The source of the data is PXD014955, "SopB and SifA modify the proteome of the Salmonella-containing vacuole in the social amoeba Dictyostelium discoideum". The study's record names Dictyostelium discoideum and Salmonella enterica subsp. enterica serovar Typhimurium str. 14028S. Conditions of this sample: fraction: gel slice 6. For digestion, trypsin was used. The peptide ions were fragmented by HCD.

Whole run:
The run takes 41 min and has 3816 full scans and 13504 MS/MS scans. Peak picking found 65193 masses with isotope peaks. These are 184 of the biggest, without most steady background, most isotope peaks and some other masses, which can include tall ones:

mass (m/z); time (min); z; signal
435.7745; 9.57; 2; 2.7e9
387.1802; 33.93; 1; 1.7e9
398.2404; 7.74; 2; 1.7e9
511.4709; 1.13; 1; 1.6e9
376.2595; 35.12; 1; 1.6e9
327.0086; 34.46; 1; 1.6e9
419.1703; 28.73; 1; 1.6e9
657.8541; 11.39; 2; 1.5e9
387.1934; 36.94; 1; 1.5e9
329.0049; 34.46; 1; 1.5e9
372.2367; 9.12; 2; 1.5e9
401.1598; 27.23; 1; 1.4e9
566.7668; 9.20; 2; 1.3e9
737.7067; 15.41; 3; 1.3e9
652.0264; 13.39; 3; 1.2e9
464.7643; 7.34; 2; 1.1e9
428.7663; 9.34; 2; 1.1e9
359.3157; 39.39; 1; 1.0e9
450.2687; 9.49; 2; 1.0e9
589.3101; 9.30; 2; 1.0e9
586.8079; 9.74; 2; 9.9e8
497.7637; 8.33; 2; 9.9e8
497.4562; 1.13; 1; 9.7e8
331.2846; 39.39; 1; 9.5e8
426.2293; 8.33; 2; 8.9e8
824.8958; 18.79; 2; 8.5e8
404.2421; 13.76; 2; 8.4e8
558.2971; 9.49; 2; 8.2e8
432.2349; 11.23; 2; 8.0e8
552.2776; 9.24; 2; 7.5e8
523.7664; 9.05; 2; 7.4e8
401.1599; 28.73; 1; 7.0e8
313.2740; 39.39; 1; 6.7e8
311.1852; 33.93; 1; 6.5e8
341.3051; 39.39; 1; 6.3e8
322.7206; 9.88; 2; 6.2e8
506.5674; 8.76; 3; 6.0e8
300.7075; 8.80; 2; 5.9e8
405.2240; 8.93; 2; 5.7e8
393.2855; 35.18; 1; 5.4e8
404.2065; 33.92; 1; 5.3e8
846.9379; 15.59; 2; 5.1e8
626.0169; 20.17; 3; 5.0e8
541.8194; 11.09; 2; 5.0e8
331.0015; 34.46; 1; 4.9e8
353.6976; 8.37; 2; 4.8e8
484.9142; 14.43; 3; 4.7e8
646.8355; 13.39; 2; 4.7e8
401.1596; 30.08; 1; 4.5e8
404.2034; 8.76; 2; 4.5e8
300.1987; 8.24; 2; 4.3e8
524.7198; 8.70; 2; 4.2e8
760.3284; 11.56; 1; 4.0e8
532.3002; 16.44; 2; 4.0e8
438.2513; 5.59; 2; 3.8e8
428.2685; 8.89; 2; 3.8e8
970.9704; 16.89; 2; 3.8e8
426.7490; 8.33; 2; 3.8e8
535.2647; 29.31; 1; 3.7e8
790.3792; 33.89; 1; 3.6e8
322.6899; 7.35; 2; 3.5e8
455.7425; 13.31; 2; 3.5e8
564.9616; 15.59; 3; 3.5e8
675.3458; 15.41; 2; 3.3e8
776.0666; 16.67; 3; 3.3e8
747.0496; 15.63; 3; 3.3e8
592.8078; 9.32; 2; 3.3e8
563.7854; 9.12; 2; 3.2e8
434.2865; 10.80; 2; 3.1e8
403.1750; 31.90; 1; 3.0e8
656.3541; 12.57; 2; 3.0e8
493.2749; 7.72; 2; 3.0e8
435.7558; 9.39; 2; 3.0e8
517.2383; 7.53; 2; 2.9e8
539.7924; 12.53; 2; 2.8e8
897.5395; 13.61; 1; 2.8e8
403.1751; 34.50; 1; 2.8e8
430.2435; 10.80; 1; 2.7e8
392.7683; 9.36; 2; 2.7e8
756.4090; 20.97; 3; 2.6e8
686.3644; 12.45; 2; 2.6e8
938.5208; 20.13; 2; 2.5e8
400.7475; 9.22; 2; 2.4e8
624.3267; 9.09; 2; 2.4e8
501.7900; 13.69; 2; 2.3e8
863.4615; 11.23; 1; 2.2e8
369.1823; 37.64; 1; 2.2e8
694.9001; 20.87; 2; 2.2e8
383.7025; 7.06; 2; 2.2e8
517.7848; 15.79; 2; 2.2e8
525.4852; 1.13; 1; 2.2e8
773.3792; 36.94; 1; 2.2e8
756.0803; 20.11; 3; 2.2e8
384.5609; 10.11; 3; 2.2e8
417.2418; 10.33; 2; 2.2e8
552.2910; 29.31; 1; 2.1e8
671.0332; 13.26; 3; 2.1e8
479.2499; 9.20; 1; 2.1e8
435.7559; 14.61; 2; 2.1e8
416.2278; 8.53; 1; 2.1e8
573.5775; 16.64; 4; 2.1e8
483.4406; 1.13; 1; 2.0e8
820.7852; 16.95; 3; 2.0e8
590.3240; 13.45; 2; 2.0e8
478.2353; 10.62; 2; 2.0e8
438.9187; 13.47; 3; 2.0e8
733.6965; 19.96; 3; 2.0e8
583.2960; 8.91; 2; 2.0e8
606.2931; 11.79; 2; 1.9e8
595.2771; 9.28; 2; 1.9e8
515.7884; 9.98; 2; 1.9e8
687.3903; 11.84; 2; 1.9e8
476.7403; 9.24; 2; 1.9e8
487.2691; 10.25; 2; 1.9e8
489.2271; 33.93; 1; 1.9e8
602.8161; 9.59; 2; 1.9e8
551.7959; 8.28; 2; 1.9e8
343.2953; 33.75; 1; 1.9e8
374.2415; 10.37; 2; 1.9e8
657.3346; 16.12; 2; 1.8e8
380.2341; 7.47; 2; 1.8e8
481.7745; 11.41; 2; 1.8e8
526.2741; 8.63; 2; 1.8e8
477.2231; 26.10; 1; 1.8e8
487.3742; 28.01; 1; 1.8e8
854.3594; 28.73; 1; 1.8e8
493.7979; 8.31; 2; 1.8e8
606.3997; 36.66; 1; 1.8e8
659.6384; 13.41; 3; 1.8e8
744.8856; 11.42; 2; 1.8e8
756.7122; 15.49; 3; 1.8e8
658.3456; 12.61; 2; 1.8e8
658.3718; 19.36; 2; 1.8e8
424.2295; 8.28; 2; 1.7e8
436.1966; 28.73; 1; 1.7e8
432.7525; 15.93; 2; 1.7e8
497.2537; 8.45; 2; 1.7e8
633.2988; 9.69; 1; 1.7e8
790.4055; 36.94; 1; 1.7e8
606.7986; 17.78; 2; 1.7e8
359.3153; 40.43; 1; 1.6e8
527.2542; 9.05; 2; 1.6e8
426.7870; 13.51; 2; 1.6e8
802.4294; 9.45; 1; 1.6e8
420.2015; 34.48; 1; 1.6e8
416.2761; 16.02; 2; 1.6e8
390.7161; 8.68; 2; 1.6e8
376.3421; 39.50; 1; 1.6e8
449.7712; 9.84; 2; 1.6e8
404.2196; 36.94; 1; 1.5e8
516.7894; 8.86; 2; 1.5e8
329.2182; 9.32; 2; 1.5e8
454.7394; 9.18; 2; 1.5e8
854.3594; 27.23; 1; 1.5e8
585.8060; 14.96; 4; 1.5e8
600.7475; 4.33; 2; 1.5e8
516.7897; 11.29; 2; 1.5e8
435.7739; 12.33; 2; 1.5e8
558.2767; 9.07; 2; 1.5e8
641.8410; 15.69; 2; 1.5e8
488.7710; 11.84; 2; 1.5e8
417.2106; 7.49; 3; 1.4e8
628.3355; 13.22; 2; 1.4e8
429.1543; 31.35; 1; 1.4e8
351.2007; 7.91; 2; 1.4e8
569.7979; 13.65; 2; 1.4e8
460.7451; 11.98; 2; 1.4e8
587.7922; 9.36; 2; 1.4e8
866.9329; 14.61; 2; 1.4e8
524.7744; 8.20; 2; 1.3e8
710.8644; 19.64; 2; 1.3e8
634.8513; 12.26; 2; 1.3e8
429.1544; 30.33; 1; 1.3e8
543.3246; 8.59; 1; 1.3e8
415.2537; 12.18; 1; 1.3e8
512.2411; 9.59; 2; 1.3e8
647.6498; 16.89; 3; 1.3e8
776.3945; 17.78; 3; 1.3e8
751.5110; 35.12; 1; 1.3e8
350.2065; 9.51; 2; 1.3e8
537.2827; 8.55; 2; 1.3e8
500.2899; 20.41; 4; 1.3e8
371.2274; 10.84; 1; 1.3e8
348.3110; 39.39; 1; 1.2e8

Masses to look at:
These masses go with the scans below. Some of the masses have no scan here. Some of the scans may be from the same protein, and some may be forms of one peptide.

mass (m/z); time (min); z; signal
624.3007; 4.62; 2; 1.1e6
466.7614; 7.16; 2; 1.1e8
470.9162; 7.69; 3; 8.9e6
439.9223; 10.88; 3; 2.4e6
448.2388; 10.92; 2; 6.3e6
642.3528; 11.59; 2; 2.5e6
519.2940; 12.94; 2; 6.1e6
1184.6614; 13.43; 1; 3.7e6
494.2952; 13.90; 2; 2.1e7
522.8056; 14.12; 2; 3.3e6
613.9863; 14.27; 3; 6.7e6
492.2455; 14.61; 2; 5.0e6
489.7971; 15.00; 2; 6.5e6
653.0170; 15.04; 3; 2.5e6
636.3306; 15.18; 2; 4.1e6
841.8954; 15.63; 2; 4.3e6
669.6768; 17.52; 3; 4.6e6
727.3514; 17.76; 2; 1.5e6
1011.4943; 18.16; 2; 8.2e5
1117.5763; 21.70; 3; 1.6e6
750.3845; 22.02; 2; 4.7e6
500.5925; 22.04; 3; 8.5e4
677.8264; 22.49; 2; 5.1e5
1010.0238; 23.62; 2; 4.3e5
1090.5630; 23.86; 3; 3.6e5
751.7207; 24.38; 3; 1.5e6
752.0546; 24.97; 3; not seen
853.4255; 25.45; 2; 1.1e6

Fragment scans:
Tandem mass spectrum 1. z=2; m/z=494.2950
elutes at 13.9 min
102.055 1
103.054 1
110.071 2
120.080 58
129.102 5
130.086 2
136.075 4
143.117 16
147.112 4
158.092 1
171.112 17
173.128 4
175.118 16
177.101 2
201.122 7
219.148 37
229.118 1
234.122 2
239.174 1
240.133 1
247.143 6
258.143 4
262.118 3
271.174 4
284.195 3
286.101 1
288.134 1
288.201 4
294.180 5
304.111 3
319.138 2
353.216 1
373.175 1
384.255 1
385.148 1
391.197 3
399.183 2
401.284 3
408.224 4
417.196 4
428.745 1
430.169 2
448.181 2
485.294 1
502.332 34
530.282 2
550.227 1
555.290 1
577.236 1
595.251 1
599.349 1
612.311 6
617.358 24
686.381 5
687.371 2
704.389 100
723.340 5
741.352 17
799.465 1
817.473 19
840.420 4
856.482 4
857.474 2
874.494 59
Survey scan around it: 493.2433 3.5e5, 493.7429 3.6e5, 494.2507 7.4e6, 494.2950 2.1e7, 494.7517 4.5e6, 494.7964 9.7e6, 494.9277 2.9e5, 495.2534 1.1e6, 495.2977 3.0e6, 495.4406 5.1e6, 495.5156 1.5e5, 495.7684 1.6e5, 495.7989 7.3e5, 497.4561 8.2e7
Marked peaks:
| m/z | ion |
|---|---|
| 704.389 | y6 |
| 874.494 | y8 |
| 502.332 | y4 |
| 617.358 | y5 |
| 817.473 | y7 |
| 171.112 | b2 |
| 175.118 | y1 |
| 143.117 | a2 |
| 201.122 | IS internal |
| 686.381 | y6-H2O |
| 258.143 | GIS internal |
| 173.128 | IS-CO internal |
| 271.174 | y2-NH3 |
| 288.201 | y2 |
| 856.482 | y8-H2O |
| 417.196 | ISDT internal |
| 401.284 | y3 |
| 304.111 | SDT internal |
| 284.195 | b3 |
| 857.474 | y8-NH3 |
| 384.255 | y3-NH3 |
| 428.745 | y8-H2O 2+ |
| 158.092 | y1-NH3 |
| 353.216 | b4-H2O |
| 799.465 | y7-H2O |
| 599.349 | y5-H2O |
| 240.133 | GIS-H2O internal |
| 286.101 | SDT-H2O internal |
Top hit: LGISDTLIR
Conf.: 99%
Protein: Cystathionine gamma-lyase (cysA, Q55DV9)

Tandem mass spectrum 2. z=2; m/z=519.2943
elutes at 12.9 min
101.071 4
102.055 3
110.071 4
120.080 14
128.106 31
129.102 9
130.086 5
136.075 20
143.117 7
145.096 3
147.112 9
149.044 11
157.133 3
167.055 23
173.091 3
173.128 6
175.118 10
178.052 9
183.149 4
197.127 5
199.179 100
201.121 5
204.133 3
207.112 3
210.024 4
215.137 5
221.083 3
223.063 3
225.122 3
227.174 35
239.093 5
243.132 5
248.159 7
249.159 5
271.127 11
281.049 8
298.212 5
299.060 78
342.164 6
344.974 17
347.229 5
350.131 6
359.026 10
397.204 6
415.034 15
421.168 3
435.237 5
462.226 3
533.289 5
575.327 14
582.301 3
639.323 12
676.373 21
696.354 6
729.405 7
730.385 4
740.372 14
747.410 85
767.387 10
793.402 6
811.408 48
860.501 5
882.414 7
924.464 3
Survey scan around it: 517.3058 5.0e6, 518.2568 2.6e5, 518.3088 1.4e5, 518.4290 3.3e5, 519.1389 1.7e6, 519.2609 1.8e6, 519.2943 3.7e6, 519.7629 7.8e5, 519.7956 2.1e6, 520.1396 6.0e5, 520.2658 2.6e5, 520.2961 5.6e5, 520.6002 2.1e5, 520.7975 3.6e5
Marked peaks:
| m/z | ion |
|---|---|
| 199.179 | a2 |
| 747.410 | y7-CH4SO |
| 811.408 | y7 |
| 227.174 | b2 |
| 676.373 | y6-CH4SO |
| 120.080 | imm(F) |
| 575.327 | y5-CH4SO |
| 740.372 | y6 |
| 639.323 | y5 |
| 175.118 | y1 |
| 793.402 | y7-H2O |
| 397.204 | y7-H2O 2+ |
| 435.237 | y3 |
| 298.212 | b3 |
| 582.301 | y4 |
Top hit: LIATGFIM[Oxidation]R
Conf.: 99%
Protein: Large ribosomal subunit protein eL19 (rpl19, P14329)

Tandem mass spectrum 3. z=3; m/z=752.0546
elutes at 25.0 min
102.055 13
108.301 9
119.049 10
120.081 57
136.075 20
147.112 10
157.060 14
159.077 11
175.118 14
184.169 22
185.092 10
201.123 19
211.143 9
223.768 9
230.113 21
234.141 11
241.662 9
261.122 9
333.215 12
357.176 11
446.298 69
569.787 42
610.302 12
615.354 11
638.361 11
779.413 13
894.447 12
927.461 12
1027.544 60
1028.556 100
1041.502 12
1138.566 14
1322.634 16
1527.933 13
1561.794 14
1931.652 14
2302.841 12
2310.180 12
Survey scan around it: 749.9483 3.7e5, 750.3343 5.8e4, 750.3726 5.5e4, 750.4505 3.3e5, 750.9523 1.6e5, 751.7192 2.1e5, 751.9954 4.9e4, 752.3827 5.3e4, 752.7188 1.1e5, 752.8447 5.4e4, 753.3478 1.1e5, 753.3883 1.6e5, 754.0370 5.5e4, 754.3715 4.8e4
Marked peaks:
| m/z | ion |
|---|---|
| 1028.556 | b10 isotope |
| 1027.544 | b10 |
| 120.081 | imm(F) |
| 569.787 | y9 2+ |
| 1322.634 | y11 |
| 175.118 | y1 |
| 1138.566 | y9 |
| 779.413 | y6 |
| 894.447 | y7 |
| 1041.502 | y8 |
Top hit: FLQNSIGAVPSPFDC[Carbamidomethyl]FLALR via the M+2 peak
Conf.: 60%
Could also be: FLQN[Deamidated]SIGAVPSPFDC[Carbamidomethyl]FLALR via the M+1 peak (25%)
Either deamidation, or the instrument picked a heavier isotope.
Protein: Cystathionine gamma-lyase (cysA, Q55DV9)

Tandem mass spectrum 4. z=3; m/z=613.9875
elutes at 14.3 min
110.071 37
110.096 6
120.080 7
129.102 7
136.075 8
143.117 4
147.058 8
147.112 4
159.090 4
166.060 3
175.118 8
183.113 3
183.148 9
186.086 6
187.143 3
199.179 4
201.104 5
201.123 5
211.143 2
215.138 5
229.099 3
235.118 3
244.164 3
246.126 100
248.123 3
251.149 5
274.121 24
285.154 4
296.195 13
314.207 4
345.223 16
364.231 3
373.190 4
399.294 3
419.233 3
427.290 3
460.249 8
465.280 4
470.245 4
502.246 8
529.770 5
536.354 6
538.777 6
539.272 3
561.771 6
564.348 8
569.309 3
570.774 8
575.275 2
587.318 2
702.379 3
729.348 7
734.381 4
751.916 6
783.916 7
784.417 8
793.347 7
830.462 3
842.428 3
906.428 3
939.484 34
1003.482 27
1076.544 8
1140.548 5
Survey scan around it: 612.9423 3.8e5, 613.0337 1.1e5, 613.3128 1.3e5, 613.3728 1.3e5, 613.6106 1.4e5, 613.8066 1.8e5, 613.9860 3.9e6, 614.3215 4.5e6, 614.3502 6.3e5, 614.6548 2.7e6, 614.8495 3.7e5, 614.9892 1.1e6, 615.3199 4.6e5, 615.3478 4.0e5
Marked peaks:
| m/z | ion |
|---|---|
| 246.126 | a2 |
| 110.071 | imm(H) |
| 939.484 | y9-CH4SO |
| 1003.482 | y9 |
| 274.121 | b2 |
| 345.223 | y3 |
| 296.195 | VTL-H2O internal |
| 183.148 | PI-CO internal |
| 460.249 | y4 |
| 1076.544 | y10-CH4SO |
| 784.417 | y14 2+ isotope |
| 570.774 | y10 2+ |
| 147.058 | a1 |
| 502.246 | y9 2+ |
| 175.118 | y1 |
| 783.916 | y14 2+ |
| 793.347 | y7 |
| 729.348 | y7-CH4SO |
| 538.777 | y10-CH4SO 2+ |
| 751.916 | y14-CH4SO 2+ |
| 561.771 | y10-H2O 2+ |
| 1140.548 | y10 |
| 201.123 | VT internal |
| 215.138 | TL internal |
| 251.149 | IH internal |
| 465.280 | TLIH internal |
| 734.381 | y13 2+ |
| 314.207 | VTL internal |
| 373.190 | b3 |
| 470.245 | y9-CH4SO 2+ |
| 842.428 | y8-CH4SO |
| 235.118 | HP internal |
| 906.428 | y8 |
| 427.290 | VTLI internal |
| 569.309 | b5-H2O |
| 364.231 | LIH internal |
| 183.113 | VT-H2O internal |
| 702.379 | y13-CH4SO 2+ |
| 419.233 | b7 2+ |
| 187.143 | TL-CO internal |
| 211.143 | PI internal |
| 587.318 | b5 |
| 575.275 | y5 |
Top hit: [Carbamyl]-MVVTLIHPIAM[Oxidation]DDGLR
Conf.: 85%
Protein: Elongation factor Tu (tufA, P0A1H5, Salmonella typhimurium)

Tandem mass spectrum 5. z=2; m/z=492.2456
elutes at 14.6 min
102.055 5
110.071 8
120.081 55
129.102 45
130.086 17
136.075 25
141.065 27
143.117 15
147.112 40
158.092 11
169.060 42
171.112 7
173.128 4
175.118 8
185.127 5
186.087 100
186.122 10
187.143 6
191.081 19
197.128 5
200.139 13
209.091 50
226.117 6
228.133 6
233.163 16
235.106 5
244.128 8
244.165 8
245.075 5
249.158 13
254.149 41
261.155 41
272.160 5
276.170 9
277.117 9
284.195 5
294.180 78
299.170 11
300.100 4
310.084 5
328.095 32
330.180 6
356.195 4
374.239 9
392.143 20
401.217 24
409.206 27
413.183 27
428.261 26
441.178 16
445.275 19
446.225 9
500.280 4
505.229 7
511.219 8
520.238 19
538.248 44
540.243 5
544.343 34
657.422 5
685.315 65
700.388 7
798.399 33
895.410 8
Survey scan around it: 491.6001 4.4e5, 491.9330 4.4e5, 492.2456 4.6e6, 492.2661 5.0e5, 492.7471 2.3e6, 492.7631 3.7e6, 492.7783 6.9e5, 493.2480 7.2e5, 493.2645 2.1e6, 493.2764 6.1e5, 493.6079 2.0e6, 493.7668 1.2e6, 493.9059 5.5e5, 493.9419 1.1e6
Marked peaks:
| m/z | ion |
|---|---|
| 186.087 | b2 |
| 294.180 | y2 |
| 685.315 | y5 |
| 120.081 | imm(F) |
| 129.102 | y1-H2O |
| 538.248 | y4 |
| 169.060 | b2-NH3 |
| 147.112 | y1 |
| 798.399 | y6 |
| 409.206 | y3 |
| 392.143 | FED internal |
| 520.238 | y4-H2O |
| 130.086 | y1-NH3 |
| 200.139 | NL-CO internal |
| 299.170 | b3 |
| 158.092 | a2 |
| 276.170 | y2-H2O |
| 277.117 | FE internal |
| 895.410 | y7-NH3 |
| 505.229 | LFED internal |
| 228.133 | NL internal |
| 245.075 | ED internal |
| 102.055 | imm(E) |
Top hit: ANLFEDFK
Conf.: 99%
Protein: FAD-binding domain-containing protein (DDB_G0292328, Q54DD1)

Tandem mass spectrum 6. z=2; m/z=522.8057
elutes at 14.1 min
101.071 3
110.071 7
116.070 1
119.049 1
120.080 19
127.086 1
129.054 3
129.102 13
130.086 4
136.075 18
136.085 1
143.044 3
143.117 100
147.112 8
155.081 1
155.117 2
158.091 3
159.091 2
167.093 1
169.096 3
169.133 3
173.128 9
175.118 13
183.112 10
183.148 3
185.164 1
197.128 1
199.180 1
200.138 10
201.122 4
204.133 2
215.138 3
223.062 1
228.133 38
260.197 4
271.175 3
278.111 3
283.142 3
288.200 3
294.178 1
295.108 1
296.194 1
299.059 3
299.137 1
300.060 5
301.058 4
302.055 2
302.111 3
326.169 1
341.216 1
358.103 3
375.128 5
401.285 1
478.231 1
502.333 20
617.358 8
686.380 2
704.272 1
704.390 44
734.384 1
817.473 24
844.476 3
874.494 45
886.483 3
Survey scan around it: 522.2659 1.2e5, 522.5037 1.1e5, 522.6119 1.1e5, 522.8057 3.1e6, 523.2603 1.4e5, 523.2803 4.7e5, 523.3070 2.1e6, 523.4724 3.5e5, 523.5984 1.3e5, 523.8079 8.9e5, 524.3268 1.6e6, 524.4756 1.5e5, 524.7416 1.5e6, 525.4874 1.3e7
Compared with scan 1, this peptide measures about 57.02 Da heavier. Recurring here: scan 1's y1, y2, y3, y4, y5, y6, y7 and y8. Shifted by that mass: scan 1's b2 to 228.133, b3 to 341.216.
Marked peaks:
| m/z | ion |
|---|---|
| 143.117 | a1 |
| 874.494 | y8 |
| 704.390 | y6 |
| 228.133 | b2 |
| 817.473 | y7 |
| 502.333 | y4 |
| 175.118 | y1 |
| 200.138 | a2 |
| 183.112 | IS-H2O internal |
| 173.128 | IS-CO internal |
| 617.358 | y5 |
| 201.122 | IS internal |
| 288.200 | y2 |
| 215.138 | TL internal |
| 158.091 | y1-NH3 |
| 271.175 | y2-NH3 |
| 686.380 | y6-H2O |
| 341.216 | b3 |
| 401.285 | y3 |
| 197.128 | TL-H2O internal |
Top hit: [Carbamidomethyl]-LGISDTLIR
Conf.: 85%
Protein: Cystathionine gamma-lyase (cysA, Q55DV9)

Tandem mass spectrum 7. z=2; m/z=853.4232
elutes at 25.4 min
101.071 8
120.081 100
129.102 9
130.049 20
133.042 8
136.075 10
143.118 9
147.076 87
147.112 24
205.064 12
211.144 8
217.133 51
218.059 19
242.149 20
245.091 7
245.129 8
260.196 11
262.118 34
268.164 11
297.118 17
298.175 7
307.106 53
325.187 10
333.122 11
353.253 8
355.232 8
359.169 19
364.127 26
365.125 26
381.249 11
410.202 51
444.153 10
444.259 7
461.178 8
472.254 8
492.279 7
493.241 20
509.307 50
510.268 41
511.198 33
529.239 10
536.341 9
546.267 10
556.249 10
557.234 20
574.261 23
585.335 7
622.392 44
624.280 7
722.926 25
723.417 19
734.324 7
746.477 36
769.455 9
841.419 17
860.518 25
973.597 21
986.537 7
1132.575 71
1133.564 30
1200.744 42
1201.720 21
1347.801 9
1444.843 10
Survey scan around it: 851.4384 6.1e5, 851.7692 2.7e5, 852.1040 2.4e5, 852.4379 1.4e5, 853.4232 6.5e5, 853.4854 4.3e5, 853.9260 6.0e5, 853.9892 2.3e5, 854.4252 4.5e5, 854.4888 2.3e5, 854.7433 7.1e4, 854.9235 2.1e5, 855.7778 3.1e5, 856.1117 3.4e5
Marked peaks:
| m/z | ion |
|---|---|
| 120.081 | imm(F) |
| 147.076 | y1 |
| 1132.575 | y10 |
| 307.106 | y2 |
| 509.307 | PGLLQ internal |
| 622.392 | PGLLQI internal |
| 510.268 | b6-CH4SO |
| 511.198 | y4 |
| 364.127 | y3 |
| 365.125 | FGC[Carbamidomethyl] internal |
| 574.261 | b6 |
| 557.234 | b6-NH3 |
| 130.049 | y1-NH3 |
| 242.149 | GAL internal |
| 841.419 | b9 |
| 205.064 | b2 |
| 381.249 | LPGL internal |
| 268.164 | LPG internal |
| 333.122 | b3 |
| 444.153 | b5-NH3 |
| 556.249 | b6-H2O |
| 546.267 | a6 |
| 133.042 | imm(C(cam)) |
| 101.071 | imm(Q) |
| 461.178 | b5 |
| 355.232 | LLQ internal |
| 624.280 | y5 |
Top hit: GM[Oxidation]QGALPGLLQIFGC[Carbamidomethyl]Q
Conf.: 99%
Protein: cAMP-binding protein 1 (capA-1, P19198)

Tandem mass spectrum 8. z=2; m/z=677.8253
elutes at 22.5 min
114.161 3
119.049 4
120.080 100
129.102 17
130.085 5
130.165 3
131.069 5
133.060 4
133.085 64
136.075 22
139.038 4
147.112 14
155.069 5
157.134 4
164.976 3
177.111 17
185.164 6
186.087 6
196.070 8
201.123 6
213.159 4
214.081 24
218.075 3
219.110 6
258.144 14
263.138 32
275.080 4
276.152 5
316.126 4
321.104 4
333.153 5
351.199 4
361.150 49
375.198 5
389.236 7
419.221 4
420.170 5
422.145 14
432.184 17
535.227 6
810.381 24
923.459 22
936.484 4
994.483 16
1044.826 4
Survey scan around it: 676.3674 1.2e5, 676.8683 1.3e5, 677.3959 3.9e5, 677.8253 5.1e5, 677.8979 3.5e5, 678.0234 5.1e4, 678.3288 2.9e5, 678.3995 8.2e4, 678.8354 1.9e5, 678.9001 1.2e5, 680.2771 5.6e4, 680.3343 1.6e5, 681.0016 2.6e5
Marked peaks:
| m/z | ion |
|---|---|
| 120.080 | imm(F) |
| 361.150 | b3 |
| 214.081 | b2 |
| 810.381 | y6 |
| 923.459 | y7 |
| 129.102 | y1-H2O |
| 432.184 | b4 |
| 994.483 | y8 |
| 258.144 | y2-H2O |
| 422.145 | C[Carbamidomethyl]NF internal |
| 147.112 | y1 |
| 196.070 | b2-H2O |
| 389.236 | y3 |
| 219.110 | AF internal |
| 535.227 | IC[Carbamidomethyl]NF internal |
| 186.087 | a2 |
| 276.152 | y2 |
| 130.085 | y1-NH3 |
| 333.153 | a3 |
| 375.198 | NFL internal |
| 275.080 | C[Carbamidomethyl]N internal |
Top hit: [Formyl]-NAFAIC[Carbamidomethyl]NFLEK
Conf.: 90%
Protein: Cystathionine gamma-lyase (cysA, Q55DV9)

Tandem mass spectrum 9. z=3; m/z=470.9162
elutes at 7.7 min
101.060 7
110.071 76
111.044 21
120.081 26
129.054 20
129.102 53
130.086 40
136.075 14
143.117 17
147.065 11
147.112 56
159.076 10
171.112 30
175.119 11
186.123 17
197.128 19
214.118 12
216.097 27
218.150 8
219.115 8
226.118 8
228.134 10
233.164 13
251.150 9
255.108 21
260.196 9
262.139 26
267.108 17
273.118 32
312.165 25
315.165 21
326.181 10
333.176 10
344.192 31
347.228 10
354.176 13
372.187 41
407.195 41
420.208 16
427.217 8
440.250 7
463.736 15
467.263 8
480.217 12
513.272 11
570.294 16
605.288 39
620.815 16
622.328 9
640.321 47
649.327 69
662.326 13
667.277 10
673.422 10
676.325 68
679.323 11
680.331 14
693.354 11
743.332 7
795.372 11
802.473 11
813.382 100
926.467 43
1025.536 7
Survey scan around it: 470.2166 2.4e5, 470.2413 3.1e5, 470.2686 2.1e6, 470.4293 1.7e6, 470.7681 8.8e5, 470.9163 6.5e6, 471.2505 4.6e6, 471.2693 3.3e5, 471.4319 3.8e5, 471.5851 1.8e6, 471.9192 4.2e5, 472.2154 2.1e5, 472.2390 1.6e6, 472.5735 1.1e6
Marked peaks:
| m/z | ion |
|---|---|
| 813.382 | y8 |
| 110.071 | imm(H) |
| 649.327 | y13 2+ |
| 676.325 | y7 |
| 147.112 | y1 |
| 129.102 | y1-H2O |
| 640.321 | y13-H2O 2+ |
| 926.467 | y9 |
| 372.187 | GTNV internal |
| 407.195 | y8 2+ |
| 130.086 | y1-NH3 |
| 605.288 | y6 |
| 273.118 | GTN internal |
| 171.112 | b2 |
| 216.097 | TN internal |
| 262.139 | y2 |
| 315.165 | y3-H2O |
| 255.108 | GTN-H2O internal |
| 143.117 | a2 |
| 186.123 | NV-CO internal |
| 570.294 | y11 2+ |
| 620.815 | y12 2+ |
| 420.208 | y4 |
| 463.736 | y9 2+ |
| 214.118 | NV internal |
| 513.272 | y10 2+ |
| 795.372 | y8-H2O |
| 159.076 | GT internal |
| 333.176 | y3 |
| 251.150 | IH internal |
| 467.263 | b5-H2O |
| 1025.536 | y10 |
Top hit: IGTNVIHAGQSADK
Conf.: 99%
Protein: Cystathionine gamma-lyase (cysA, Q55DV9)

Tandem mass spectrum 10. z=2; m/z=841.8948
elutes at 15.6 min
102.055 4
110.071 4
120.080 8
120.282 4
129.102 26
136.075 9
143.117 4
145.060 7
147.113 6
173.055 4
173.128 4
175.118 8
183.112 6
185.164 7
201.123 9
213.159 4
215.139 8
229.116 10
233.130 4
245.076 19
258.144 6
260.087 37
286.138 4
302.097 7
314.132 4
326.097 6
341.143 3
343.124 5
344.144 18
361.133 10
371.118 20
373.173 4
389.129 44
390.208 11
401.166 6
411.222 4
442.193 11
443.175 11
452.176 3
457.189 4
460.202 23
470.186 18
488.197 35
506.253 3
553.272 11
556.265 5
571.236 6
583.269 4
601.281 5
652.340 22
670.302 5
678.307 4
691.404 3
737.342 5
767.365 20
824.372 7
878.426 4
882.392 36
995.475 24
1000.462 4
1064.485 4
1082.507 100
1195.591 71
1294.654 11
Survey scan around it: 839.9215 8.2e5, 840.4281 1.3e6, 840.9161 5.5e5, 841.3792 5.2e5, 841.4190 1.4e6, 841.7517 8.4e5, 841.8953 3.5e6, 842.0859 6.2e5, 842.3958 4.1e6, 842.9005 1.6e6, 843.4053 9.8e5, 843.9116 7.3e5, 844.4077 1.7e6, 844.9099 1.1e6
Marked peaks:
| m/z | ion |
|---|---|
| 1082.507 | y10 |
| 1195.591 | y11 |
| 389.129 | b4 |
| 260.087 | b3 |
| 882.392 | y8 |
| 488.197 | b5 |
| 995.475 | y9 |
| 460.202 | a5 |
| 652.340 | y6 |
| 371.118 | b4-H2O |
| 767.365 | y7 |
| 245.076 | DE internal |
| 344.144 | DEV internal |
| 470.186 | b5-H2O |
| 1294.654 | y12 |
| 553.272 | y5 |
| 390.208 | y4 |
| 229.116 | EV internal |
| 361.133 | a4 |
| 136.075 | imm(Y) |
| 201.123 | IS internal |
| 175.118 | y1 |
| 145.060 | b2 |
| 302.097 | GDE internal |
| 185.164 | VI-CO internal |
| 401.166 | GDEV internal |
| 183.112 | IS-H2O internal |
| 601.281 | b6 |
| 670.302 | b7-H2O |
| 173.128 | IS-CO internal |
| 583.269 | b6-H2O |
| 173.055 | GD internal |
| 102.055 | imm(E) |
| 213.159 | VI internal |
Top hit: SGDEVISIDDVYGGTR
Conf.: 99%
Protein: Cystathionine gamma-lyase (cysA, Q55DV9)

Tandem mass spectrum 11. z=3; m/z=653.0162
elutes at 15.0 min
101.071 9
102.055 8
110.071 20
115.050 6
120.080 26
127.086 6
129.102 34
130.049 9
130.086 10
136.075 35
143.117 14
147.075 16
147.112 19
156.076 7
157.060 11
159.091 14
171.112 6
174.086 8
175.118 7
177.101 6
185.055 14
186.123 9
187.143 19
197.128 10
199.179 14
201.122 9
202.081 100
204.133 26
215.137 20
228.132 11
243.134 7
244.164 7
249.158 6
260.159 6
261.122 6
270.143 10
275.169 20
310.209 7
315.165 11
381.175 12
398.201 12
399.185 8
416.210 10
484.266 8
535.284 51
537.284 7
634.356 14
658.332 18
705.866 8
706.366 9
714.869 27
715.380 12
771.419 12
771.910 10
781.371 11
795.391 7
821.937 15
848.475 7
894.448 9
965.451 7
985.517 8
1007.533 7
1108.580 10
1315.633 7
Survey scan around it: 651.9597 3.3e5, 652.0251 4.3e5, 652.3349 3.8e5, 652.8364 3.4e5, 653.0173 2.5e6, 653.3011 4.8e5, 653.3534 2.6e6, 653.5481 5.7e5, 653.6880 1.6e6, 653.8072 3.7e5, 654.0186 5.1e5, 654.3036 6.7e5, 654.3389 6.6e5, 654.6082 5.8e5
Marked peaks:
| m/z | ion |
|---|---|
| 202.081 | b2 |
| 535.284 | y5 |
| 136.075 | imm(Y) |
| 129.102 | y1-H2O |
| 714.869 | y14 2+ |
| 204.133 | y2 |
| 215.137 | IT internal |
| 275.169 | y3 |
| 110.071 | imm(H) |
| 187.143 | IT-CO internal |
| 147.112 | y1 |
| 658.332 | y13 2+ |
| 821.937 | y16 2+ |
| 634.356 | y6 |
| 143.117 | IG-CO internal |
| 185.055 | b2-NH3 |
| 771.419 | y15 2+ |
| 398.201 | b4-H2O |
| 315.165 | b3 |
| 228.132 | NI internal |
| 197.128 | VP internal |
| 130.086 | y1-NH3 |
| 416.210 | b4 |
| 706.366 | y14-NH3 2+ |
| 186.123 | y2-H2O |
| 705.866 | y14-H2O 2+ |
| 174.086 | a2 |
| 484.266 | y9-H2O 2+ |
| 399.185 | b4-NH3 |
| 310.209 | IVP internal |
| 848.475 | y8 |
| 261.122 | PY internal |
| 171.112 | IG internal |
Top hit: SNITLIGDSAHTIVPYAGK
Conf.: 99%
Protein: FAD-binding domain-containing protein (DDB_G0292328, Q54DD1)

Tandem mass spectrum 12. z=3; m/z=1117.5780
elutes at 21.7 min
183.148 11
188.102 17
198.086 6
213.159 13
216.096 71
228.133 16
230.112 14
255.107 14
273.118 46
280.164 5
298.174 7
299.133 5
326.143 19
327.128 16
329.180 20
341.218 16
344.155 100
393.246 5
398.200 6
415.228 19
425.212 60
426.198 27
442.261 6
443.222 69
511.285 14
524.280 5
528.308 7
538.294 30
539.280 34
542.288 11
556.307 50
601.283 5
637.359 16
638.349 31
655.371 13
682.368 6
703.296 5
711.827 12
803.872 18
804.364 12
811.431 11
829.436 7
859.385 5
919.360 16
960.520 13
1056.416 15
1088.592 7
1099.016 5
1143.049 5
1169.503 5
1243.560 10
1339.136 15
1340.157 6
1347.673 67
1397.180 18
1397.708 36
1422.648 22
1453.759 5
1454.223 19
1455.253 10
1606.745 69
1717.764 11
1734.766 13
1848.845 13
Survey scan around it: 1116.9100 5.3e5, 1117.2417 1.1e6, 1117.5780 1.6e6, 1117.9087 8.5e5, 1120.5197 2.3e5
Marked peaks:
| m/z | ion |
|---|---|
| 344.155 | b4 |
| 216.096 | b2 |
| 1606.745 | y14 |
| 443.222 | b5 |
| 1347.673 | y24 2+ |
| 425.212 | y3 |
| 556.307 | b6 |
| 273.118 | b3 |
| 539.280 | b6-NH3 |
| 638.349 | b7-NH3 |
| 538.294 | b6-H2O |
| 426.198 | b5-NH3 |
| 1422.648 | y12 |
| 329.180 | TGAV internal |
| 1454.223 | b28-NH3 2+ |
| 415.228 | a5 |
| 326.143 | b4-H2O |
| 803.872 | y14 2+ |
| 1397.180 | y25 2+ |
| 188.102 | a2 |
| 228.133 | GAV internal |
| 637.359 | b7-H2O |
| 341.218 | GAVI internal |
| 919.360 | y7 |
| 327.128 | b4-NH3 |
| 1056.416 | y8 |
| 1339.136 | y24-NH3 2+ |
| 230.112 | TGA internal |
| 255.107 | b3-H2O |
| 655.371 | b7 |
| 1734.766 | y15 |
| 213.159 | VI internal |
| 711.827 | y12 2+ |
| 1717.764 | y15-NH3 |
| 528.308 | a6 |
| 298.174 | PIS internal |
| 198.086 | b2-H2O |
| 1169.503 | y9 |
| 1453.759 | y26 2+ |
| 859.385 | y15-NH3 2+ |
| 703.296 | y5 |
| 1099.016 | y19 2+ |
| 280.164 | PIS-H2O internal |
Top hit: NTGAVIVPISLSTTFLQPSPGVLHSEYDYSR via the M+2 peak
Conf.: 90%
Protein: Cystathionine gamma-lyase (cysA, Q55DV9)

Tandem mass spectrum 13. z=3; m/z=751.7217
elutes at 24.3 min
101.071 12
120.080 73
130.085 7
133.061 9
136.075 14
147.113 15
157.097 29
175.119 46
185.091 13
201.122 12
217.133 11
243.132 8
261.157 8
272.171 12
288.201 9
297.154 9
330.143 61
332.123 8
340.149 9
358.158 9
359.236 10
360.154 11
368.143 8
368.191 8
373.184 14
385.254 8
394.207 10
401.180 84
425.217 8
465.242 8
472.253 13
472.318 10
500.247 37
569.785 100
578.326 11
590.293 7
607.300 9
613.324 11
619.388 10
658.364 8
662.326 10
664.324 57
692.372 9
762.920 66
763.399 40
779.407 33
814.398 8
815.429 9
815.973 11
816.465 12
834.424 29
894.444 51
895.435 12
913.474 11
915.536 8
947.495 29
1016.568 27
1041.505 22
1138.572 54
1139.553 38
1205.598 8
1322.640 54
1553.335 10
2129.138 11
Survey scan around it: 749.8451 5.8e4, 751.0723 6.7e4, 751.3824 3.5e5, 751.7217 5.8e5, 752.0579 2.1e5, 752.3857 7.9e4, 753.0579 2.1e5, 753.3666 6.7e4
Marked peaks:
| m/z | ion |
|---|---|
| 569.785 | y9 2+ |
| 120.080 | imm(F) |
| 1138.572 | y9 |
| 1322.640 | y11 |
| 894.444 | y7 |
| 175.119 | y1 |
| 779.407 | y6 |
| 1041.505 | y8 |
| 101.071 | imm(Q) |
| 360.154 | PFD internal |
| 913.474 | b9-NH3 |
| 359.236 | y3 |
| 472.318 | y4 |
| 619.388 | y5 |
| 288.201 | y2 |
| 814.398 | b8-NH3 |
| 261.157 | b2 |
| 590.293 | b5 |
Top hit: FLQNSIGAVPSPFDC[Carbamidomethyl]FLALR via the M+1 peak
Conf.: 98%
Protein: Cystathionine gamma-lyase (cysA, Q55DV9)

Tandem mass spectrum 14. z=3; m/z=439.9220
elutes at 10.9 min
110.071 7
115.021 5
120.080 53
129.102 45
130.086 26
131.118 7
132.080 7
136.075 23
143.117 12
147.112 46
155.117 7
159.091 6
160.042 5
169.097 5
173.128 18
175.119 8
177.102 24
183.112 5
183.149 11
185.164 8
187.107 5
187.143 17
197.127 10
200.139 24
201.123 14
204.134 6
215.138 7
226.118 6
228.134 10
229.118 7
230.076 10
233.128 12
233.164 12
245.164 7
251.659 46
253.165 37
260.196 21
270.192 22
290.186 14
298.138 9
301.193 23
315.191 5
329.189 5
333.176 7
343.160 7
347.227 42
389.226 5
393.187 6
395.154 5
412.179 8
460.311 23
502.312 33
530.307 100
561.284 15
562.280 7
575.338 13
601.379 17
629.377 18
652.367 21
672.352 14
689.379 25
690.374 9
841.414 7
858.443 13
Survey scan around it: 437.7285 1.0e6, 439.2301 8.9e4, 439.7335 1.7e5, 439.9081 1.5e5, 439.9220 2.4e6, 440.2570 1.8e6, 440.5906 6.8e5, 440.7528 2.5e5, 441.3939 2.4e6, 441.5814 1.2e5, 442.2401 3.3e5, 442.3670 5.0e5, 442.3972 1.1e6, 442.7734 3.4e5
Marked peaks:
| m/z | ion |
|---|---|
| 530.307 | b4 |
| 147.112 | y1 |
| 129.102 | y1-H2O |
| 347.227 | y3 |
| 253.165 | b2-NH3 |
| 502.312 | a4 |
| 130.086 | y1-NH3 |
| 689.379 | y6 |
| 136.075 | imm(Y) |
| 460.311 | y4 |
| 270.192 | b2 |
| 260.196 | y2 |
| 629.377 | b5 |
| 173.128 | IS-CO internal |
| 601.379 | a5 |
| 201.123 | IS internal |
| 672.352 | y6-NH3 |
| 858.443 | b7 |
| 575.338 | y5 |
| 230.076 | ND internal |
| 175.119 | b3-H2O 2+ |
| 841.414 | b7-NH3 |
| 229.118 | DI internal |
| 343.160 | NDI internal |
| 315.191 | b5 2+ |
| 183.112 | IS-H2O internal |
Top hit: IRPYVNDISLK
Conf.: 99%
Protein: FAD-binding domain-containing protein (DDB_G0292328, Q54DD1)

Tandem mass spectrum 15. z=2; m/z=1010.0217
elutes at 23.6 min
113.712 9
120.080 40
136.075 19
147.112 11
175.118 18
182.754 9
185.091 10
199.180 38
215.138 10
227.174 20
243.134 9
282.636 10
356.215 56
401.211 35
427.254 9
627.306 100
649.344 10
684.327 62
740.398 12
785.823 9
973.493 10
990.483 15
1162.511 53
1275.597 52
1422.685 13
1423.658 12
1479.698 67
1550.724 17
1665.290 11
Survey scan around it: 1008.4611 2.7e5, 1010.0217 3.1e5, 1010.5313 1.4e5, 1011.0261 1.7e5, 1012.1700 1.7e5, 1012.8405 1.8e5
Marked peaks:
| m/z | ion |
|---|---|
| 627.306 | y5 |
| 1479.698 | y12 |
| 356.215 | b3 |
| 1162.511 | y9 |
| 1275.597 | y10 |
| 120.080 | imm(F) |
| 199.180 | a2 |
| 401.211 | y3 |
| 227.174 | b2 |
| 136.075 | imm(Y) |
| 175.118 | y1 |
| 1550.724 | y13 |
| 990.483 | y8 |
| 1422.685 | y11 |
| 740.398 | y6 |
| 215.138 | IE-CO internal |
| 427.254 | IELA internal |
| 243.134 | IE internal |
Top hit: IIELAGFLD[Carbamidomethyl]SYIPEPER
Conf.: 75%
Protein: Elongation factor Tu (tufA, P0A1H5, Salmonella typhimurium), if the peptide is right

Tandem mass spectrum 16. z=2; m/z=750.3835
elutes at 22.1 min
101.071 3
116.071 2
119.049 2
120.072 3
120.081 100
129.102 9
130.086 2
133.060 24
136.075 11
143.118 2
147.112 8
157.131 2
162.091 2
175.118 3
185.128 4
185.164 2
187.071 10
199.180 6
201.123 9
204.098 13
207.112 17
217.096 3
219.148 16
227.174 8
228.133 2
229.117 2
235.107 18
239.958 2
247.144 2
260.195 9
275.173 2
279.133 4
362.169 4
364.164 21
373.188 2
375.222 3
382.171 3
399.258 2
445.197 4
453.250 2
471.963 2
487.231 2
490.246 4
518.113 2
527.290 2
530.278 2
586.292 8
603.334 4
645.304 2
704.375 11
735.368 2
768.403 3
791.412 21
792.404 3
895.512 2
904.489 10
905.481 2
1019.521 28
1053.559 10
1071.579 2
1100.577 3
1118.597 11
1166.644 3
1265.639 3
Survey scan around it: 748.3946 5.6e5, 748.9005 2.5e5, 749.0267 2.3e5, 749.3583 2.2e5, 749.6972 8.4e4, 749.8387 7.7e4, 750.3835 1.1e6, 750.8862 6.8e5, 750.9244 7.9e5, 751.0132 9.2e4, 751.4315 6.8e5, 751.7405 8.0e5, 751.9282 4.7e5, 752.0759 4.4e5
Marked peaks:
| m/z | ion |
|---|---|
| 120.081 | imm(F) |
| 1019.521 | y9 |
| 791.412 | y7 |
| 364.164 | b3-H2O |
| 235.107 | b2 |
| 207.112 | a2 |
| 219.148 | FV-CO internal |
| 1118.597 | y10 |
| 704.375 | y6 |
| 904.489 | y8 |
| 260.195 | y2 |
| 129.102 | y1-H2O |
| 201.123 | LS internal |
| 147.112 | y1 |
| 362.169 | FVD internal |
| 603.334 | y5 |
| 490.246 | y4 |
| 217.096 | b2-H2O |
| 1265.639 | y11 |
| 382.171 | b3 |
| 375.222 | y3 |
| 1100.577 | y10-H2O |
| 130.086 | y1-NH3 |
| 247.144 | FV internal |
| 229.117 | DL internal |
Top hit: FSFVDLSTLDDLK
Conf.: 99%
Protein: Cystathionine gamma-lyase (cysA, Q55DV9)

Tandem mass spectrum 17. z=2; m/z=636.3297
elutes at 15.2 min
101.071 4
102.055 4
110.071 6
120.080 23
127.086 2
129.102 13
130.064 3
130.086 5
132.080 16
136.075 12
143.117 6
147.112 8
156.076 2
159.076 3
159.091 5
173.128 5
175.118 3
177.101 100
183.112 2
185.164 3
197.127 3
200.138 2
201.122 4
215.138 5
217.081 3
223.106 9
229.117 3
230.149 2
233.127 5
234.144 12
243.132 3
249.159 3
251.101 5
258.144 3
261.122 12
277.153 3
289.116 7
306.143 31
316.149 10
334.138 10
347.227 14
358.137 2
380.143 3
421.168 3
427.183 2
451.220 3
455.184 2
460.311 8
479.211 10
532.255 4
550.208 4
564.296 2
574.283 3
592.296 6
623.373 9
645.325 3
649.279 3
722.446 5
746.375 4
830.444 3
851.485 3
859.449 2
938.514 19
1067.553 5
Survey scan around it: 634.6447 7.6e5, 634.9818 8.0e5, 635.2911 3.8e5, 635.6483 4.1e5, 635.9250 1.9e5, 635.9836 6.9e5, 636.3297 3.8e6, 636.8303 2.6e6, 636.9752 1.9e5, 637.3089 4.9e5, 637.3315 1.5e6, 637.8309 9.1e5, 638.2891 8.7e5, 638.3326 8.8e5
Marked peaks:
| m/z | ion |
|---|---|
| 177.101 | a1 |
| 306.143 | a2 |
| 120.080 | imm(F) |
| 938.514 | y8 |
| 347.227 | y3 |
| 129.102 | y1-H2O |
| 136.075 | imm(Y) |
| 234.144 | y2 |
| 334.138 | b2 |
| 316.149 | SEV internal |
| 479.211 | SEVY internal |
| 623.373 | y5 |
| 147.112 | y1 |
| 460.311 | y4 |
| 1067.553 | y9 |
| 130.086 | y1-NH3 |
| 722.446 | y6 |
| 173.128 | LS-CO internal |
| 201.122 | LS internal |
| 550.208 | b4 |
| 102.055 | imm(E) |
| 277.153 | YI internal |
| 851.485 | y7 |
| 217.081 | ES internal |
| 249.159 | YI-CO internal |
| 421.168 | b3 |
| 649.279 | b5 |
| 229.117 | EV internal |
| 183.112 | LS-H2O internal |
Top hit: [Carbamidomethyl]-FESEVYILSK
Conf.: 85%
Protein: Elongation factor Tu (tufA, P0A1H5, Salmonella typhimurium)

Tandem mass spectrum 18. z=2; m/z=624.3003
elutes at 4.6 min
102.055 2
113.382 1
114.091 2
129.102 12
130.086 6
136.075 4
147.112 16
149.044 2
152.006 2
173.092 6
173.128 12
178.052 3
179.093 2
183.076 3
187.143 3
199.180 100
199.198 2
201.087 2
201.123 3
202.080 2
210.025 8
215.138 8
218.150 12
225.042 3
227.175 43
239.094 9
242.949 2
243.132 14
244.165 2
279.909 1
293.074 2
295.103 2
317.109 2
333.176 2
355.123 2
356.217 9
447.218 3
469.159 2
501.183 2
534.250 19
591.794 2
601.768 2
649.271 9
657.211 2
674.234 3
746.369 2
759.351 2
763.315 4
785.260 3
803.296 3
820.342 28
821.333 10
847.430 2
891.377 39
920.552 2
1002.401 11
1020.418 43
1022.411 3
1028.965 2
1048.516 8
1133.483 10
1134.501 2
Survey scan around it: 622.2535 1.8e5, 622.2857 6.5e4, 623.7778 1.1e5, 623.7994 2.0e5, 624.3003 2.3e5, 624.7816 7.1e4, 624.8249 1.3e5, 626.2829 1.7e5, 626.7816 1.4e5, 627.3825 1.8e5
Marked peaks:
| m/z | ion |
|---|---|
| 199.180 | a2 |
| 1020.418 | y10 |
| 227.175 | b2 |
| 891.377 | y9 |
| 820.342 | y8 |
| 534.250 | y5 |
| 147.112 | y1 |
| 243.132 | LE internal |
| 129.102 | y1-H2O |
| 218.150 | y2 |
| 1002.401 | y10-H2O |
| 649.271 | y6 |
| 356.217 | b3 |
| 215.138 | LE-CO internal |
| 173.092 | EA-CO internal |
| 130.086 | y1-NH3 |
| 763.315 | y7 |
| 183.076 | EA-H2O internal |
| 201.123 | y2-NH3 |
| 447.218 | y4 |
| 201.087 | EA internal |
| 102.055 | imm(E) |
| 317.109 | NDS internal |
| 202.080 | SN internal |
| 333.176 | y3 |
Top hit: ILEAGNDSNDAK via the M+1 peak
Conf.: 99%
Protein: FAD-binding domain-containing protein (DDB_G0292328, Q54DD1)

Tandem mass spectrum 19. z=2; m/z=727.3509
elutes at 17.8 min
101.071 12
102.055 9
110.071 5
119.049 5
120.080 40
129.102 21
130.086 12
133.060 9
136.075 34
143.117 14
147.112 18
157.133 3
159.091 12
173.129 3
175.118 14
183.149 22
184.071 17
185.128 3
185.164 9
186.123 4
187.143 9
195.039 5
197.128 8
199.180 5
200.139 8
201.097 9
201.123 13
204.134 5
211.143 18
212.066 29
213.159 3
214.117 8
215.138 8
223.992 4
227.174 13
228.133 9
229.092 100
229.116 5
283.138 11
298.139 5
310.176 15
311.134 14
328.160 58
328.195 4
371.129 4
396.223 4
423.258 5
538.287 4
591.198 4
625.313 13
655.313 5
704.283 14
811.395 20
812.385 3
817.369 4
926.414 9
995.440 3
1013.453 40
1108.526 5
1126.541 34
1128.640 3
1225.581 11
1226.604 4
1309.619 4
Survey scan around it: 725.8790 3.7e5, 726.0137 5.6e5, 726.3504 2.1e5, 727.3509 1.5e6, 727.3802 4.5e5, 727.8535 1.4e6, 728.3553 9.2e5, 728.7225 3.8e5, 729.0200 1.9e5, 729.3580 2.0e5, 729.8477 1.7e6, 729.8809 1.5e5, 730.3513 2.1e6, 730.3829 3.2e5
Marked peaks:
| m/z | ion |
|---|---|
| 229.092 | b2 |
| 328.160 | b3 |
| 1013.453 | y8 |
| 136.075 | imm(Y) |
| 1126.541 | y9 |
| 212.066 | b2-NH3 |
| 129.102 | y1-H2O |
| 811.395 | y6 |
| 147.112 | y1 |
| 310.176 | y2 |
| 311.134 | b3-NH3 |
| 201.123 | LS internal |
| 625.313 | y5 |
| 130.086 | y1-NH3 |
| 159.091 | imm(W) |
| 185.164 | VL-CO internal |
| 201.097 | a2 |
| 926.414 | y7 |
| 214.117 | NV internal |
| 1108.526 | y9-H2O |
| 229.116 | DI internal |
| 423.258 | y3 |
| 186.123 | NV-CO internal |
| 538.287 | y4 |
| 173.129 | LS-CO internal |
| 213.159 | VL internal |
| 995.440 | y8-H2O |
Top hit: NNVLSDWSDIYK
Conf.: 99%
Protein: FAD-binding domain-containing protein (DDB_G0292328, Q54DD1)

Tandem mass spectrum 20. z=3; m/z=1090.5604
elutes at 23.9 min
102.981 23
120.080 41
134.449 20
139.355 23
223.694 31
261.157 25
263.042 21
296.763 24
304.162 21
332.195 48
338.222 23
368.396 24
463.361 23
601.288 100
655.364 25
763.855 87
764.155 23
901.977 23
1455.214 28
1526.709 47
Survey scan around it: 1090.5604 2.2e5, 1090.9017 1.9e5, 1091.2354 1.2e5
Marked peaks:
| m/z | ion |
|---|---|
| 601.288 | y5 |
| 763.855 | y14 2+ |
| 332.195 | b3 |
| 1526.709 | y14 |
| 120.080 | imm(F) |
| 261.157 | b2 |
| 304.162 | y2 |
Top hit: LFALAESLGGVESLIELPSVM[Oxidation]THASVPAEER via the M+1 peak
Conf.: 60%
Protein: Cystathionine gamma-lyase (cysA, Q55DV9), if the peptide is right

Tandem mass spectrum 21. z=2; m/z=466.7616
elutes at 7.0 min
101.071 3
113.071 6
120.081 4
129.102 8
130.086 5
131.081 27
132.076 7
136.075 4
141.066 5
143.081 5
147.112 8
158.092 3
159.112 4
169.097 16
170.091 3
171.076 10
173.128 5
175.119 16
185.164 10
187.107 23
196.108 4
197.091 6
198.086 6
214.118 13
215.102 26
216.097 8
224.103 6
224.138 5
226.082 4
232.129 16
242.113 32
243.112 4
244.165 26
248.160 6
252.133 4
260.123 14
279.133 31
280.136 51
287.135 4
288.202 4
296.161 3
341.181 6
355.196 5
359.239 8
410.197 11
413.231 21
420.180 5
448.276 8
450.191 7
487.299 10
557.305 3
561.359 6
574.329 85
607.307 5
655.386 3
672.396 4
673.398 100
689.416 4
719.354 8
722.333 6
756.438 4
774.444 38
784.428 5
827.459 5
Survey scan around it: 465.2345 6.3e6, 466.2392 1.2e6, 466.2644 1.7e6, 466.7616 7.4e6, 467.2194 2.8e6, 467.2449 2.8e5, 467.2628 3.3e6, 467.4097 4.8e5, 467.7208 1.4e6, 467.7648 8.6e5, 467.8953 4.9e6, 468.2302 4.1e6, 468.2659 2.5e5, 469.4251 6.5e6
Marked peaks:
| m/z | ion |
|---|---|
| 673.398 | y6-NH3 isotope |
| 147.112 | y1 |
| 448.276 | y4 |
| 129.102 | y1-H2O |
| 561.359 | y5 |
| 248.160 | y2 |
| 130.086 | y1-NH3 |
| 226.082 | b2-NH3 |
| 689.416 | y6 |
| 672.396 | y6-NH3 |
| 101.071 | imm(Q) |
Top hit: NQQISLTK via the M+1 peak
Conf.: 80%
Protein: cAMP-binding protein 1 (capA-1, P19198), if the peptide is right

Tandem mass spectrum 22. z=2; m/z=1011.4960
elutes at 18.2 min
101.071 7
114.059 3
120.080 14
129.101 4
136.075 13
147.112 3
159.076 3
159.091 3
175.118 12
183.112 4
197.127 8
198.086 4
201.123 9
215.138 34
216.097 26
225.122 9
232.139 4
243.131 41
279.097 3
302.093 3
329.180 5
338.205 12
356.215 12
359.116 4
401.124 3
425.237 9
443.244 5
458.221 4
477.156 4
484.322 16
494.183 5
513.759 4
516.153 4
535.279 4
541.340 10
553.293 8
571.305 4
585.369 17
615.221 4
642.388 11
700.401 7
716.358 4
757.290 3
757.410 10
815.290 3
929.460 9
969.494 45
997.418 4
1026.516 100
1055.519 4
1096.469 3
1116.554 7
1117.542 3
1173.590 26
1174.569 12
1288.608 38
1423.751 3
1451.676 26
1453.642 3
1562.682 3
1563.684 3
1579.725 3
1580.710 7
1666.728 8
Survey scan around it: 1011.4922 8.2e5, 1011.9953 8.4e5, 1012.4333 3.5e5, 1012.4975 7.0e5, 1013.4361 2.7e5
Marked peaks:
| m/z | ion |
|---|---|
| 1026.516 | y9 |
| 243.131 | b2 |
| 1288.608 | y11 |
| 215.138 | a2 |
| 1173.590 | y10 |
| 1451.676 | y12 |
| 216.097 | SQ internal |
| 585.369 | y5 |
| 484.322 | y4 |
| 120.080 | imm(F) |
| 136.075 | imm(Y) |
| 356.215 | b3 |
| 338.205 | b3-H2O |
| 175.118 | y1 |
| 757.410 | y6 |
| 425.237 | b4-H2O |
| 225.122 | b2-H2O |
| 929.460 | y8 |
| 201.123 | LS internal |
| 553.293 | b5-H2O |
| 101.071 | imm(Q) |
| 443.244 | b4 |
| 329.180 | LSQ internal |
| 494.183 | SQYD internal |
| 183.112 | LS-H2O internal |
| 513.759 | y9 2+ |
| 716.358 | b6-H2O |
| 198.086 | SQ-H2O internal |
| 571.305 | b5 |
| 1579.725 | y13 |
| 279.097 | YD internal |
Top hit: ELLSQYDFPGDD[Carbamidomethyl]TPIVR
Conf.: 45%
Could also be: ELLSQYDFPGD[Carbamidomethyl]DTPIVR (25%)
The doubt is over which residue is modified.
Protein: Elongation factor Tu (tufA, P0A1H5, Salmonella typhimurium), if the peptide is right

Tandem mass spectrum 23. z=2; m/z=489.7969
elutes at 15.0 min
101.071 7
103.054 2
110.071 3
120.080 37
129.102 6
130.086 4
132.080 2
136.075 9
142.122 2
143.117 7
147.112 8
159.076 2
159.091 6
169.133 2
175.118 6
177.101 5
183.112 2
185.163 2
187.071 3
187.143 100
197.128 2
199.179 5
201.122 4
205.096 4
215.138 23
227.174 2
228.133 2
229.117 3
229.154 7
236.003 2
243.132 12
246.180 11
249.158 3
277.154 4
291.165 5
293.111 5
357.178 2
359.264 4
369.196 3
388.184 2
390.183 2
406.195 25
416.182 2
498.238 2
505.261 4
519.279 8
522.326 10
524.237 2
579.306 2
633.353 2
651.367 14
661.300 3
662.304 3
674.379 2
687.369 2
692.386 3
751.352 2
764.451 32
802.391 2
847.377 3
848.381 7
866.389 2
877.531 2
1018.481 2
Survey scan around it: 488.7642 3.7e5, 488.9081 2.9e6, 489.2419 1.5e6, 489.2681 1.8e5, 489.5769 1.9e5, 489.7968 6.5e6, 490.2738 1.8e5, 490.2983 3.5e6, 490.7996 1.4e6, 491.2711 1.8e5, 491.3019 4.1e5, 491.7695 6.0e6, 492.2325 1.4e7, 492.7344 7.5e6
Marked peaks:
| m/z | ion |
|---|---|
| 187.143 | a2 |
| 764.451 | y6 |
| 406.195 | IEY internal |
| 215.138 | b2 |
| 651.367 | y5 |
| 243.132 | IE internal |
| 246.180 | y2 |
| 522.326 | y4 |
| 136.075 | imm(Y) |
| 147.112 | y1 |
| 519.279 | LIEY internal |
| 229.154 | y2-NH3 |
| 129.102 | y1-H2O |
| 293.111 | EY internal |
| 199.179 | LI-CO internal |
| 505.261 | EYIV internal |
| 359.264 | y3 |
| 277.154 | YI internal |
| 130.086 | y1-NH3 |
| 249.158 | YI-CO internal |
| 877.531 | y7 |
| 197.128 | b2-H2O |
| 227.174 | LI internal |
| 633.353 | y5-H2O |
| 388.184 | IEY-H2O internal |
Top hit: TLIEYIVK
Conf.: 99%
Protein: Large ribosomal subunit protein eL19 (rpl19, P14329)

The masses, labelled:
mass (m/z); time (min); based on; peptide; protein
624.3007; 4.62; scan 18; ILEAGNDSNDAK via the M+1 peak; FAD-binding domain-containing protein (Q54DD1)
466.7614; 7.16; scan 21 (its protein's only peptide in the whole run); NQQISLTK via the M+1 peak (uncertain); capA-1, if the peptide is right (rests on one peptide)
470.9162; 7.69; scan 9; IGTNVIHAGQSADK; cysA
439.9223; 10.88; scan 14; IRPYVNDISLK; FAD-binding domain-containing protein (Q54DD1)
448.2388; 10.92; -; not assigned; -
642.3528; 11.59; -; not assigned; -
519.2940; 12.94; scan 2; LIATGFIM[Oxidation]R; rpl19
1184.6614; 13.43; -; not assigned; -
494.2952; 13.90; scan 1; LGISDTLIR; cysA
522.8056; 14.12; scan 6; [Carbamidomethyl]-LGISDTLIR; cysA
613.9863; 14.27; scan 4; [Carbamyl]-MVVTLIHPIAM[Oxidation]DDGLR; tufA
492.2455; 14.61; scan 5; ANLFEDFK; FAD-binding domain-containing protein (Q54DD1)
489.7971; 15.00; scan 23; TLIEYIVK; rpl19
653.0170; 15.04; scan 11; SNITLIGDSAHTIVPYAGK; FAD-binding domain-containing protein (Q54DD1)
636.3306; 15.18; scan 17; [Carbamidomethyl]-FESEVYILSK; tufA
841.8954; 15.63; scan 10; SGDEVISIDDVYGGTR; cysA
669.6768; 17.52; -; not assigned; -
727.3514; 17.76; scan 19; NNVLSDWSDIYK; FAD-binding domain-containing protein (Q54DD1)
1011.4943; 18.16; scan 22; ELLSQYDFPGDD[Carbamidomethyl]TPIVR (only a guess); tufA, if the peptide is right
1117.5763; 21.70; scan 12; NTGAVIVPISLSTTFLQPSPGVLHSEYDYSR via the M+2 peak; cysA
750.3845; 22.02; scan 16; FSFVDLSTLDDLK; cysA
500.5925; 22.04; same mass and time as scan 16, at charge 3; FSFVDLSTLDDLK; cysA
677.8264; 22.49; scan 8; [Formyl]-NAFAIC[Carbamidomethyl]NFLEK; cysA
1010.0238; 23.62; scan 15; IIELAGFLD[Carbamidomethyl]SYIPEPER (uncertain); tufA, if the peptide is right
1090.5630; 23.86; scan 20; LFALAESLGGVESLIELPSVM[Oxidation]THASVPAEER via the M+1 peak (uncertain); cysA, if the peptide is right
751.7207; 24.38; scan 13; FLQNSIGAVPSPFDC[Carbamidomethyl]FLALR via the M+1 peak; cysA
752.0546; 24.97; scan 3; FLQNSIGAVPSPFDC[Carbamidomethyl]FLALR via the M+2 peak (uncertain); cysA
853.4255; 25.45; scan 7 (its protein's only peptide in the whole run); GM[Oxidation]QGALPGLLQIFGC[Carbamidomethyl]Q; capA-1 (rests on one peptide)

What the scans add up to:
- Scans 1, 3, 6, 8, 9, 10, 12, 13 and 16: 7 peptides of Cystathionine gamma-lyase (cysA, Q55DV9). These scans cover residues 9-53, 94-109, 123-135, 228-247, 262-272 and 357-365 of its 387 residues. Scan 20 may belong here too.
- Scans 2 and 23: 2 peptides of Large ribosomal subunit protein eL19 (rpl19, P14329). These scans cover residues 44-52 and 137-144 of its 186 residues.
- Scans 4 and 17: 2 peptides of Elongation factor Tu (tufA, P0A1H5, Salmonella typhimurium). These scans cover residues 305-314 and 359-374 of its 394 residues. Scans 15 and 22 may belong here too.
- Scans 5, 11, 14, 18 and 19: 5 peptides of FAD-binding domain-containing protein (DDB_G0292328, Q54DD1). These scans cover residues 69-76, 172-182, 265-276, 306-324 and 367-378 of its 423 residues.